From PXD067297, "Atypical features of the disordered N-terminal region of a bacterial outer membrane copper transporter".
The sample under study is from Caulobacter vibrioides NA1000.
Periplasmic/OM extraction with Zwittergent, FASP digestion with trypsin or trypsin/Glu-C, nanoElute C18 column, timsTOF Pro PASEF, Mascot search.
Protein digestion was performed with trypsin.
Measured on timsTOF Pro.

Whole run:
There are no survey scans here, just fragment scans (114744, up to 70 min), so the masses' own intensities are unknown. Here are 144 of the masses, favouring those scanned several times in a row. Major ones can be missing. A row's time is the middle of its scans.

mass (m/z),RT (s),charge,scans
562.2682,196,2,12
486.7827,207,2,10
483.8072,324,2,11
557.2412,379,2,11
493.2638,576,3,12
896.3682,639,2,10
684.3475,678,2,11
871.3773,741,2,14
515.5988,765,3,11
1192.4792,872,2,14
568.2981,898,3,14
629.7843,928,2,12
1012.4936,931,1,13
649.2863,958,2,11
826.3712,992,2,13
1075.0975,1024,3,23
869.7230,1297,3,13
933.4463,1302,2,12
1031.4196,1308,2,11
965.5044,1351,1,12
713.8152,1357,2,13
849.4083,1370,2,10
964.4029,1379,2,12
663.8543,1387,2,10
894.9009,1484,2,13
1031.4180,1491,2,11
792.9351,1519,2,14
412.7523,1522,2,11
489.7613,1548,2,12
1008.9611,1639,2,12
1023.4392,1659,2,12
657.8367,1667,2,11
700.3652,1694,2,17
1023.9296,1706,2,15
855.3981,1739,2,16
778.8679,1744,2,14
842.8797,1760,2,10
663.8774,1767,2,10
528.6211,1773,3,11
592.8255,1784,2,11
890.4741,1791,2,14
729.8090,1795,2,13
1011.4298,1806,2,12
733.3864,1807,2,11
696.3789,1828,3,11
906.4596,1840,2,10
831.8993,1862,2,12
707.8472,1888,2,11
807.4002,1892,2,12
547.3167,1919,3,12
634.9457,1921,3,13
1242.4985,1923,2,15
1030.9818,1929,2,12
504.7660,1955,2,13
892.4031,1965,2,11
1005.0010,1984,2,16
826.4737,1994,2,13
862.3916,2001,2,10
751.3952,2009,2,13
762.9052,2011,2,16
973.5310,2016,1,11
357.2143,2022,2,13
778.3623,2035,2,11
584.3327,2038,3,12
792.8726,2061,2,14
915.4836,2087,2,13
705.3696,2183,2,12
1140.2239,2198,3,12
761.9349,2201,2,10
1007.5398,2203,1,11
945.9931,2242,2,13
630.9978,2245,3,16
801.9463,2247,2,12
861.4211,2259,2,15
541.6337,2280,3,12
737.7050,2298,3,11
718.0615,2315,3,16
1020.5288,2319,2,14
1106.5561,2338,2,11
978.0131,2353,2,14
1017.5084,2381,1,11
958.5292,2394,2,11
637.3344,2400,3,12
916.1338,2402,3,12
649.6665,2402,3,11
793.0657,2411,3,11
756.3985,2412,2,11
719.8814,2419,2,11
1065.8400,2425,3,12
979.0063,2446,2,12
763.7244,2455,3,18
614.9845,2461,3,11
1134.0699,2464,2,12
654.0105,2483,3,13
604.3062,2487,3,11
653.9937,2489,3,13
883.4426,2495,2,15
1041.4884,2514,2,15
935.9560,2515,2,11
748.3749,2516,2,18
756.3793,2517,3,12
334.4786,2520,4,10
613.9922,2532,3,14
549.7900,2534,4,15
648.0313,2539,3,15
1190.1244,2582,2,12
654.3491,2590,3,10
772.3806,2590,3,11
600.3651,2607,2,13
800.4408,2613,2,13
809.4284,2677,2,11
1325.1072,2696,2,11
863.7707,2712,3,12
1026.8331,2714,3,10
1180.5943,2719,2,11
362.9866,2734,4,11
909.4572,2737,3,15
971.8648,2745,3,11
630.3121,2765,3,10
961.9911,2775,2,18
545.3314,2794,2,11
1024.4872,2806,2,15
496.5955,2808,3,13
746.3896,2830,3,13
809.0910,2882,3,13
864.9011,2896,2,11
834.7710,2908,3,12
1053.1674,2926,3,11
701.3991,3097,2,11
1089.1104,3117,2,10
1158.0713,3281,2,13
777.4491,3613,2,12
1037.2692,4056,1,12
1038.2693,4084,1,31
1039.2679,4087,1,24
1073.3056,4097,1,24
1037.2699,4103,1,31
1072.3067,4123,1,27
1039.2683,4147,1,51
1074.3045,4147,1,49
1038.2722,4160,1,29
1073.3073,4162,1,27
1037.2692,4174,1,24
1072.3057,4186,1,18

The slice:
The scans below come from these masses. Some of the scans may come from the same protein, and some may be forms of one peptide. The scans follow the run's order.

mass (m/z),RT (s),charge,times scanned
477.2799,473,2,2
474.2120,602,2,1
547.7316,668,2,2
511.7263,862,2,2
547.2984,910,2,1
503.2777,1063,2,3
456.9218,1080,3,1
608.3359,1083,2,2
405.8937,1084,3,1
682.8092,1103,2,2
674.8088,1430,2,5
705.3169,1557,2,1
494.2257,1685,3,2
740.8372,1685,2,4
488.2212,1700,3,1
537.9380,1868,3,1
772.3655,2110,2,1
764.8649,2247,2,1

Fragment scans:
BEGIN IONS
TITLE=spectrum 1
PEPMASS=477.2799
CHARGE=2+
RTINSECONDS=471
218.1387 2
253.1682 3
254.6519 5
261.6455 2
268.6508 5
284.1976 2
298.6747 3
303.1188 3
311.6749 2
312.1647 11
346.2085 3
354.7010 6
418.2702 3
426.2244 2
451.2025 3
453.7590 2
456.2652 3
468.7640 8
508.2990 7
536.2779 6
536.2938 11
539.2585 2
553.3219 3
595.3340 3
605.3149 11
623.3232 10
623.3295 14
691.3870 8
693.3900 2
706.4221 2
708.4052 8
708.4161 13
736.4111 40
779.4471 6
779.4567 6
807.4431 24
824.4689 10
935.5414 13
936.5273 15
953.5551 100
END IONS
Ranked matches:
1. IREHSLAK [95%]
Source protein: Threonine--tRNA ligase (thrS, B8GZS7)
Ions assigned: 253.1682 = b2-NH3 | 268.6508 = b4^2 | 312.1647 = b5^2 | 418.2702 = y4 | 468.7640 = precursor-NH3^2 | 508.2990 = a4 | 536.2938 = b4 | 595.3340 = a5 | 605.3149 = b5-H2O | 623.3232 = b5 | 708.4161 = a6 | 736.4111 = b6 | 779.4567 = a7 | 807.4431 = b7 | 953.5551 = precursor

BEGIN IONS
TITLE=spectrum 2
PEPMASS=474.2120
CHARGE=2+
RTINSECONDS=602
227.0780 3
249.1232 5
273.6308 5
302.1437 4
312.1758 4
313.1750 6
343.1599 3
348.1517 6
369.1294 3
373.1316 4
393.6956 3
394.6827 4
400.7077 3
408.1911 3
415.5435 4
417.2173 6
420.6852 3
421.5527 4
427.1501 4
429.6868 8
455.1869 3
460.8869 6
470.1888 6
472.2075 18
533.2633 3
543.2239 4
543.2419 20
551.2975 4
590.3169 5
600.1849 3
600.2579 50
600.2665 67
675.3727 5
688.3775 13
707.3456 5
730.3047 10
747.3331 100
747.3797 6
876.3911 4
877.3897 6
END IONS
Ranked matches:
1. AEFGAC(cam)HR [99%]
Source protein: Threonine--tRNA ligase (thrS, B8GZS7)
Ions assigned: 312.1758 = y2 | 348.1517 = b3 | 429.6868 = y7-H2O^2 | 455.1869 = y3-NH3 | 472.2075 = y3 | 543.2419 = y4 | 600.2665 = y5 | 730.3047 = y6-NH3 | 747.3331 = y6 | 876.3911 = y7

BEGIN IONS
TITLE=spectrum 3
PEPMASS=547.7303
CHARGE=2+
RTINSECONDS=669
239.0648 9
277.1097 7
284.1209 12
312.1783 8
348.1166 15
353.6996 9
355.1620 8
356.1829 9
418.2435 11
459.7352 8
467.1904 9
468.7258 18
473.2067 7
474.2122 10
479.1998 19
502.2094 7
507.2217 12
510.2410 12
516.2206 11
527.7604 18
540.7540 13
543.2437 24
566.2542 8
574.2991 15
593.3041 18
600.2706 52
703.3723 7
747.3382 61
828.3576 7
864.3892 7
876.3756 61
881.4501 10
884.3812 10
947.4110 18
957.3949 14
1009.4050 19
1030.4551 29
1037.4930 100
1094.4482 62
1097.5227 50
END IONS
Against scan 2, the neutral mass is about 147.04 Da heavier. The peaks in common include that scan's y2, y4, y5, y6 and y7.
Ranked matches:
1. M(ox)AEFGAC(cam)HR [99%]
Source protein: Threonine--tRNA ligase (thrS, B8GZS7)
Ions assigned: 312.1783 = y2 | 348.1166 = b3 | 474.2122 = y8^2 | 543.2437 = y4 | 600.2706 = y5 | 747.3382 = y6 | 876.3756 = y7 | 947.4110 = y8 | 1094.4482 = precursor

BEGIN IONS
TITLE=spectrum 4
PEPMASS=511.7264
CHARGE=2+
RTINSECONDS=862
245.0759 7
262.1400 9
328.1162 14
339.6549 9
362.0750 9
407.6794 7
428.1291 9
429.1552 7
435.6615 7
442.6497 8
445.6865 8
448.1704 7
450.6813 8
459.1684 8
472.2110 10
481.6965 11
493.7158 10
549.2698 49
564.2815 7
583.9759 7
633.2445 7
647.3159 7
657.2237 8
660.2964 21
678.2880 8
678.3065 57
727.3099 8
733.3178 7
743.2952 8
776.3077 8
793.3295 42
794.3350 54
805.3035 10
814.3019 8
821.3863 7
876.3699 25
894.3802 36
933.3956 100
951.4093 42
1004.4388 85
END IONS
Ranked matches:
1. AGTDETWDK [99%]
Source protein: Threonine--tRNA ligase (thrS, B8GZS7)
Ions assigned: 245.0759 = int(DE) | 262.1400 = y2 | 339.6549 = y5^2 | 549.2698 = y4 | 660.2964 = y5-H2O | 678.3065 = y5 | 743.2952 = b7-H2O | 776.3077 = y6-NH3 | 793.3295 = y6 | 876.3699 = y7-H2O | 894.3802 = y7 | 933.3956 = y8-H2O | 951.4093 = y8

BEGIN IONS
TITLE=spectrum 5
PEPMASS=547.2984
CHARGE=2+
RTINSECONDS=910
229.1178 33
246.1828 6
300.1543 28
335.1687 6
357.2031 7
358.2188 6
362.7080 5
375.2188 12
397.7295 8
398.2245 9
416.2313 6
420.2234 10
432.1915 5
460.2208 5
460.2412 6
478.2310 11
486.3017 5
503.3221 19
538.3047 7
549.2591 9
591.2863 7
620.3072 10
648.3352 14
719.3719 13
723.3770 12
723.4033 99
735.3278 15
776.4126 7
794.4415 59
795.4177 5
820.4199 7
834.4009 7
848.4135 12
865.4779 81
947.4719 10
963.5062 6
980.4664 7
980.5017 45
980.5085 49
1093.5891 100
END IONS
Ranked matches:
1. LDAAGYKEVK [99%]
Source protein: Threonine--tRNA ligase (thrS, B8GZS7)
Ions assigned: 229.1178 = b2 | 246.1828 = y2 | 300.1543 = b3 | 375.2188 = y3 | 397.7295 = y7^2 | 420.2234 = int(AGYK) | 478.2310 = int(GYKE) | 486.3017 = y4-NH3 | 503.3221 = y4 | 591.2863 = b6 | 719.3719 = b7 | 723.4033 = y6 | 794.4415 = y7 | 820.4199 = a8 | 848.4135 = b8 | 865.4779 = y8 | 947.4719 = b9 | 980.5017 = y9 | 1093.5891 = precursor

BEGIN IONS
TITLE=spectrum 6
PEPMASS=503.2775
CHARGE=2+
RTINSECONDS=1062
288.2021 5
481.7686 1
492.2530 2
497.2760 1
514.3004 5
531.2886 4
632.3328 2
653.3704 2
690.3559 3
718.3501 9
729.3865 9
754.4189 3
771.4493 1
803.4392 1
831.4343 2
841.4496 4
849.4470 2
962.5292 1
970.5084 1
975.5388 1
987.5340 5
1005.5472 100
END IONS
Ranked matches:
1. FSTRPELR [99%]
Source protein: Threonine--tRNA ligase (thrS, B8GZS7)
Ions assigned: 288.2021 = y2 | 492.2530 = b4 | 497.2760 = y4-NH3 | 514.3004 = y4 | 653.3704 = y5-NH3 | 690.3559 = a6 | 718.3501 = b6 | 754.4189 = y6-NH3 | 771.4493 = y6 | 803.4392 = a7 | 831.4343 = b7 | 841.4496 = y7-NH3 | 1005.5472 = precursor

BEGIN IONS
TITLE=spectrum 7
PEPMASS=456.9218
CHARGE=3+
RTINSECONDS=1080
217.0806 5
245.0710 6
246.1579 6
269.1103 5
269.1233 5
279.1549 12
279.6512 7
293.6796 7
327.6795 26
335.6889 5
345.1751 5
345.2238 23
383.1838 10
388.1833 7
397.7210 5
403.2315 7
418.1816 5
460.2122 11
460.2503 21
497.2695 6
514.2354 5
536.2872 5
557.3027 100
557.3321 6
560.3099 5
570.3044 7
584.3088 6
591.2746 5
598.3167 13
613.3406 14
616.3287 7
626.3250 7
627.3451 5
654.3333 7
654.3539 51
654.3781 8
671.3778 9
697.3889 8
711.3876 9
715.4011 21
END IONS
Ranked matches:
1. VLKSDATPPDVAR [90%]
Source protein: Threonine--tRNA ligase (thrS, B8GZS7)
Ions assigned: 246.1579 = y2 | 279.1549 = y5^2 | 327.6795 = y6^2 | 345.2238 = y3 | 397.7210 = b8-H2O^2 | 460.2503 = y4 | 557.3027 = y5 | 654.3539 = y6 | 697.3889 = b7-H2O | 715.4011 = b7

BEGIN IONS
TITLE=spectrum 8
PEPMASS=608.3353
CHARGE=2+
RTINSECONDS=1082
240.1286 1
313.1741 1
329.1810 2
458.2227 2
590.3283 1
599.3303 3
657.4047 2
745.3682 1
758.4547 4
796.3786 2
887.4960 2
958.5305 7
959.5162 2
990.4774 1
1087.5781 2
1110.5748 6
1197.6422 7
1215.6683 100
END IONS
Ranked matches:
1. KEAETGQLALR [99%]
Source protein: Threonine--tRNA ligase (thrS, B8GZS7)
Ions assigned: 329.1810 = b3 | 458.2227 = b4 | 599.3303 = precursor-H2O^2 | 657.4047 = y6 | 758.4547 = y7 | 887.4960 = y8 | 958.5305 = y9 | 1087.5781 = y10 | 1215.6683 = precursor

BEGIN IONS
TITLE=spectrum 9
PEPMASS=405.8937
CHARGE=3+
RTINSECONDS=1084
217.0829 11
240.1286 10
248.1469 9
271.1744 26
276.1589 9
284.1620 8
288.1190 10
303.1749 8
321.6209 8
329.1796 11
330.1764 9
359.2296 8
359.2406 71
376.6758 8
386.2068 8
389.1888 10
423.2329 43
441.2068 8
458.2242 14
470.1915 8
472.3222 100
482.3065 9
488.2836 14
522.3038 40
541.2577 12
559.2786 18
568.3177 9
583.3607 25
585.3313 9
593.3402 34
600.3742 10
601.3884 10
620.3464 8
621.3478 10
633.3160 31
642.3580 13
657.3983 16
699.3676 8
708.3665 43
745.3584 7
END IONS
The same neutral mass as scan 8, in a different charge state and at about the same time. Recurring here: scan 8's b3, b4 and y6.
Ranked matches:
1. KEAETGQLALR [99%]
Source protein: Threonine--tRNA ligase (thrS, B8GZS7)
Ions assigned: 271.1744 = y2-NH3 | 288.1190 = int(ETG) | 329.1796 = b3 | 359.2406 = y3 | 441.2068 = b4-NH3 | 458.2242 = b4 | 472.3222 = y4 | 541.2577 = b5-H2O | 559.2786 = b5 | 583.3607 = y5-NH3 | 600.3742 = y5 | 657.3983 = y6

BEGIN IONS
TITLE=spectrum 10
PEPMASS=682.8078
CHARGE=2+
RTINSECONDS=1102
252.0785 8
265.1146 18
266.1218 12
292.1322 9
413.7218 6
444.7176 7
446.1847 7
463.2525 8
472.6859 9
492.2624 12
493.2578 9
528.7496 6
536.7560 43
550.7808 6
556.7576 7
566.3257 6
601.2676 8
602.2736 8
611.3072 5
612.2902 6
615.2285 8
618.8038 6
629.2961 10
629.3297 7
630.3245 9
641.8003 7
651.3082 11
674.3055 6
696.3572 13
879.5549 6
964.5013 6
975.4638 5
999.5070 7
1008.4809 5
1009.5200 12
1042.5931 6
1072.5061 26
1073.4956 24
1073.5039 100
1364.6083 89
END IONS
Ranked matches:
1. YEPSGAMHGIM(ox)R [99%]
Source protein: Threonine--tRNA ligase (thrS, B8GZS7)
Ions assigned: 265.1146 = a2 | 444.7176 = y8^2 | 492.2624 = y4 | 536.7560 = y10^2 | 601.2676 = y11^2 | 612.2902 = y5-NH3 | 629.3297 = y5 | 674.3055 = precursor-NH3^2 | 975.4638 = y9 | 1072.5061 = y10 | 1364.6083 = precursor

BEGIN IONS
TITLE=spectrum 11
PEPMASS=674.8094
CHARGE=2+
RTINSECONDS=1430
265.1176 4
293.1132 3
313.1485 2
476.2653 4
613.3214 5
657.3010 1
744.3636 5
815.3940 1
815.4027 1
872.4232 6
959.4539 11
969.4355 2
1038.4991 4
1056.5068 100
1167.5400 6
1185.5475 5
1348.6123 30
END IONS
Against scan 10, this peptide measures about 16.00 Da lighter. Shifted by that mass: scan 10's y4 to 476.2653, y5 to 613.3214, y9 to 959.4539, y10 to 1056.5068.
Ranked matches:
1. YEPSGAMHGIMR [99%]
Source protein: Threonine--tRNA ligase (thrS, B8GZS7)
Ions assigned: 265.1176 = a2 | 293.1132 = b2 | 313.1485 = int(PSGA) | 476.2653 = y4 | 613.3214 = y5 | 744.3636 = y6 | 815.4027 = y7 | 872.4232 = y8 | 959.4539 = y9 | 1038.4991 = y10-H2O | 1056.5068 = y10 | 1167.5400 = y11-H2O | 1185.5475 = y11 | 1348.6123 = precursor

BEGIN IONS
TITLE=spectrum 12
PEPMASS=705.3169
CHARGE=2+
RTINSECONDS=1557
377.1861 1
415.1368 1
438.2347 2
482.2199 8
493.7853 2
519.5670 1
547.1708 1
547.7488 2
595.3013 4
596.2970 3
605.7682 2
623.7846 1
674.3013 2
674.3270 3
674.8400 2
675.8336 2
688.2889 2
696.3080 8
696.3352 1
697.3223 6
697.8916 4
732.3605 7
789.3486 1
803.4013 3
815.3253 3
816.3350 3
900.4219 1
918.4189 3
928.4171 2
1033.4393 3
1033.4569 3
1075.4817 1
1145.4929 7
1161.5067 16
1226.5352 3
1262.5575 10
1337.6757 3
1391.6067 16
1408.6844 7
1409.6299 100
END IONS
Ranked matches:
1. FTQDDAHIFC(cam)R [99%]
Source protein: Threonine--tRNA ligase (thrS, B8GZS7)
Ions assigned: 377.1861 = b3 | 482.2199 = y3 | 595.3013 = y4 | 696.3080 = precursor-H2O^2 | 732.3605 = y5 | 803.4013 = y6 | 815.3253 = b7 | 900.4219 = y7-H2O | 918.4189 = y7 | 928.4171 = b8 | 1033.4569 = y8 | 1075.4817 = b9 | 1161.5067 = y9 | 1262.5575 = y10 | 1409.6299 = precursor

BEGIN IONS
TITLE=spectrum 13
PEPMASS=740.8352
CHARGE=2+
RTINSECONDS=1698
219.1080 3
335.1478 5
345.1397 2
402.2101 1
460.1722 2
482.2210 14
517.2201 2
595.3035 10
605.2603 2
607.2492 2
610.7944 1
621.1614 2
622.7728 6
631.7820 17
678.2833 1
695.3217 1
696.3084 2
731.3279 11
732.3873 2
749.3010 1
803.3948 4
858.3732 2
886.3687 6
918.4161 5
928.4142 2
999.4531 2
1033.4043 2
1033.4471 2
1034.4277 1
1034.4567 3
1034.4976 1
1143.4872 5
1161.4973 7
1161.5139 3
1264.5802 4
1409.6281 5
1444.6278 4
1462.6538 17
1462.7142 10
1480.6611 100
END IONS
Against scan 12, this peptide measures about 71.04 Da heavier. Shared peaks include that scan's y3, y4, y6, y7, y8 and y9. Shifted by that mass: that scan's b7 to 886.3687 (b8 here), b8 to 999.4531 (b9 here).
Ranked matches:
1. AFTQDDAHIFC(cam)R [99%]
Source protein: Threonine--tRNA ligase (thrS, B8GZS7)
Ions assigned: 335.1478 = y2 | 345.1397 = int(TQD) | 402.2101 = y6^2 | 482.2210 = y3 | 517.2201 = y8^2 | 595.3035 = y4 | 622.7728 = y10-H2O^2 | 631.7820 = y10^2 | 678.2833 = b6 | 696.3084 = y11-H2O^2 | 749.3010 = b7 | 803.3948 = y6 | 858.3732 = a8 | 886.3687 = b8 | 918.4161 = y7 | 999.4531 = b9 | 1033.4471 = y8 | 1143.4872 = y9-H2O | 1161.5139 = y9 | 1409.6281 = y11 | 1480.6611 = precursor

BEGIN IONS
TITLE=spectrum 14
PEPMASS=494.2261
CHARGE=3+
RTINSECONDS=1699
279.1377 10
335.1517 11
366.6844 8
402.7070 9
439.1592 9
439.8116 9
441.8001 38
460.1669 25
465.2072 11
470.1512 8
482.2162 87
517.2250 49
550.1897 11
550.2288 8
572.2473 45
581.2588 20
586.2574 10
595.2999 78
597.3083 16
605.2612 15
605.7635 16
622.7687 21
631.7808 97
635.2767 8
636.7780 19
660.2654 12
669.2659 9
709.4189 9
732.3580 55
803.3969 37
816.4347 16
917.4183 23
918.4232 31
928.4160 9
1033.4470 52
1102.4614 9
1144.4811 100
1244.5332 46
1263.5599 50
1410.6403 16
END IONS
The same neutral mass as scan 13, in a different charge state and at about the same time. The peaks in common include that scan's y2, y3, y4, y6, y7, y8, y8^2 and y10^2.
Ranked matches:
1. AFTQDDAHIFC(cam)R [99%]
Source protein: Threonine--tRNA ligase (thrS, B8GZS7)
Ions assigned: 335.1517 = y2 | 366.6844 = y5^2 | 439.1592 = int(DDAH) | 460.1669 = int(TQDD) | 482.2162 = y3 | 517.2250 = y8^2 | 572.2473 = y9-H2O^2 | 581.2588 = y9^2 | 595.2999 = y4 | 622.7687 = y10-H2O^2 | 631.7808 = y10^2 | 660.2654 = b6-H2O | 732.3580 = y5 | 803.3969 = y6 | 918.4232 = y7 | 1033.4470 = y8 | 1144.4811 = y9-NH3 | 1244.5332 = y10-H2O

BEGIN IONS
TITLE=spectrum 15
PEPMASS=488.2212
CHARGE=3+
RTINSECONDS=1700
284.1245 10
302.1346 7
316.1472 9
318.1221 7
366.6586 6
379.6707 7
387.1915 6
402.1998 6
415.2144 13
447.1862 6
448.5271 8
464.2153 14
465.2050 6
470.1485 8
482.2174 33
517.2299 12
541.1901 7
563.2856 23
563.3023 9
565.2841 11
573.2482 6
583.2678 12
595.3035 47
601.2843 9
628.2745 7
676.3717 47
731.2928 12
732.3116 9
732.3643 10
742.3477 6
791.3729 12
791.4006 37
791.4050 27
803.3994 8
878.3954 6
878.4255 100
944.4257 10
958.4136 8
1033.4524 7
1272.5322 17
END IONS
Ranked matches:
1. AFT(-h2o)QDDAHIFC(cam)R [35%]
2. none of these [65%]
Source protein: Threonine--tRNA ligase (thrS, B8GZS7), if the peptide is right
Ions assigned: 318.1221 = y2-NH3 | 402.1998 = y6^2 | 482.2174 = y3 | 517.2299 = y8^2 | 595.3035 = y4 | 731.2928 = b7 | 732.3643 = y5 | 803.3994 = y6 | 1033.4524 = y8

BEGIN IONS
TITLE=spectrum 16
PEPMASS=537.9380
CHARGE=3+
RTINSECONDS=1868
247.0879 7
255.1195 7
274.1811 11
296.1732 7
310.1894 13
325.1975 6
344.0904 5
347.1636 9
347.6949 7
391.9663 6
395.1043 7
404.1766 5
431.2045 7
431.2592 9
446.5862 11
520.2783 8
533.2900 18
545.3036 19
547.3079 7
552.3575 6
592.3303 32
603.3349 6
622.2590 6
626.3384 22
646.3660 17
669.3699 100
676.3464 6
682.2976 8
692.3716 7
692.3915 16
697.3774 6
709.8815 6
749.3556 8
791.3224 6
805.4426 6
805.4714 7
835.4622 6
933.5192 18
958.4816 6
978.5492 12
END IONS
Ranked matches:
1. NC(cam)PGHIQIFNVGQK [99%]
Source protein: Threonine--tRNA ligase (thrS, B8GZS7)
Ions assigned: 247.0879 = a2 | 404.1766 = b7^2 | 431.2592 = y4 | 545.3036 = y5 | 592.3303 = y10^2 | 646.3660 = int(PGHIQI) | 669.3699 = y12^2 | 692.3716 = y6 | 805.4426 = y7 | 933.5192 = y8

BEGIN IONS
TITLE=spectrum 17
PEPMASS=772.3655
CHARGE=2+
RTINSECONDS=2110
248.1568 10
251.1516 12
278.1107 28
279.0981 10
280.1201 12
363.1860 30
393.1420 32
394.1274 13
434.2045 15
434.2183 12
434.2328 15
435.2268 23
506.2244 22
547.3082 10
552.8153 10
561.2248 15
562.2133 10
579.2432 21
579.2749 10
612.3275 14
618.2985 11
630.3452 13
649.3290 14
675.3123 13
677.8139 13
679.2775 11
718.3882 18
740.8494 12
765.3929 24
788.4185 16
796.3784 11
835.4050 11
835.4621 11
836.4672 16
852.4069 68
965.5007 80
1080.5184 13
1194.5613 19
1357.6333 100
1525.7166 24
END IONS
Ranked matches:
1. SVYNDLGM(ox)TLADTK [99%]
Source protein: Threonine--tRNA ligase (thrS, B8GZS7)
Ions assigned: 248.1568 = y2 | 278.1107 = int(YN) | 363.1860 = y3 | 393.1420 = int(YND) | 434.2183 = y4 | 506.2244 = int(YNDL) | 547.3082 = y5 | 561.2248 = b5-H2O | 562.2133 = b5-NH3 | 579.2432 = b5 | 630.3452 = y6-H2O | 852.4069 = y8 | 965.5007 = y9 | 1080.5184 = y10 | 1194.5613 = y11 | 1357.6333 = y12

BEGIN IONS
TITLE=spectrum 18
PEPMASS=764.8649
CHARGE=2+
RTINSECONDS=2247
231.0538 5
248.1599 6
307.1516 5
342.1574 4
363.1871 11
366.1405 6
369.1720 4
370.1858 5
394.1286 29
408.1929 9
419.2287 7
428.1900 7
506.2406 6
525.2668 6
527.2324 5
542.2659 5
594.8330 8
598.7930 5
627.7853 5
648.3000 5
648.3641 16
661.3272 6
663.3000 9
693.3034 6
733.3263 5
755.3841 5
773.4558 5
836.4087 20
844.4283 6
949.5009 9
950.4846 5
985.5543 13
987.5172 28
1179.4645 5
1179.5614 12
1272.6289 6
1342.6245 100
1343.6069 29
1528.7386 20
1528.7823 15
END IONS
Against scan 17, this peptide measures about 15.00 Da lighter. The peaks in common include scan 17's y2 and y3. Moved by the same mass: scan 17's y11 to 1179.5614, y12 to 1342.6245.
Ranked matches:
1. SVYN(deam)DLGMTLADTK [98%]
Source protein: Threonine--tRNA ligase (thrS, B8GZS7)
Ions assigned: 248.1599 = y2 | 363.1871 = y3 | 648.3641 = y6 | 663.3000 = y12-NH3^2 | 693.3034 = b6 | 836.4087 = y8 | 949.5009 = y9 | 1179.5614 = y11 | 1342.6245 = y12

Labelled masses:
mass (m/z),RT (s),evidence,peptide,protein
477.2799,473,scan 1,IREHSLAK,thrS
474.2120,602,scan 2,AEFGAC(cam)HR,thrS
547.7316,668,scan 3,M(ox)AEFGAC(cam)HR,thrS
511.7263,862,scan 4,AGTDETWDK,thrS
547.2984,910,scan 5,LDAAGYKEVK,thrS
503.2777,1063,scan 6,FSTRPELR,thrS
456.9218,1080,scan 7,VLKSDATPPDVAR,thrS
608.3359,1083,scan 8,KEAETGQLALR,thrS
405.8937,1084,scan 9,KEAETGQLALR,thrS
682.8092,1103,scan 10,YEPSGAMHGIM(ox)R,thrS
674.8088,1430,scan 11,YEPSGAMHGIMR,thrS
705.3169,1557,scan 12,FTQDDAHIFC(cam)R,thrS
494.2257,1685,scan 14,AFTQDDAHIFC(cam)R,thrS
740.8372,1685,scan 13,AFTQDDAHIFC(cam)R,thrS
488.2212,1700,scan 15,AFT(-h2o)QDDAHIFC(cam)R (only a guess),"thrS, if the peptide is right"
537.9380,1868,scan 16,NC(cam)PGHIQIFNVGQK,thrS
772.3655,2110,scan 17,SVYNDLGM(ox)TLADTK,thrS
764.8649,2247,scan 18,SVYN(deam)DLGMTLADTK,thrS

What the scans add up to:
- Scans 1, 2, 3, 4, 5, 6, 7, 8, 9, 10, 11, 12, 13, 14, 16, 17 and 18: 13 peptides of Threonine--tRNA ligase (thrS, B8GZS7). These scans cover residues 290-299, 339-352, 361-381, 384-395, 412-442, 588-595, 605-615 and 633-645 of its 655 residues. Scan 15 may belong here too.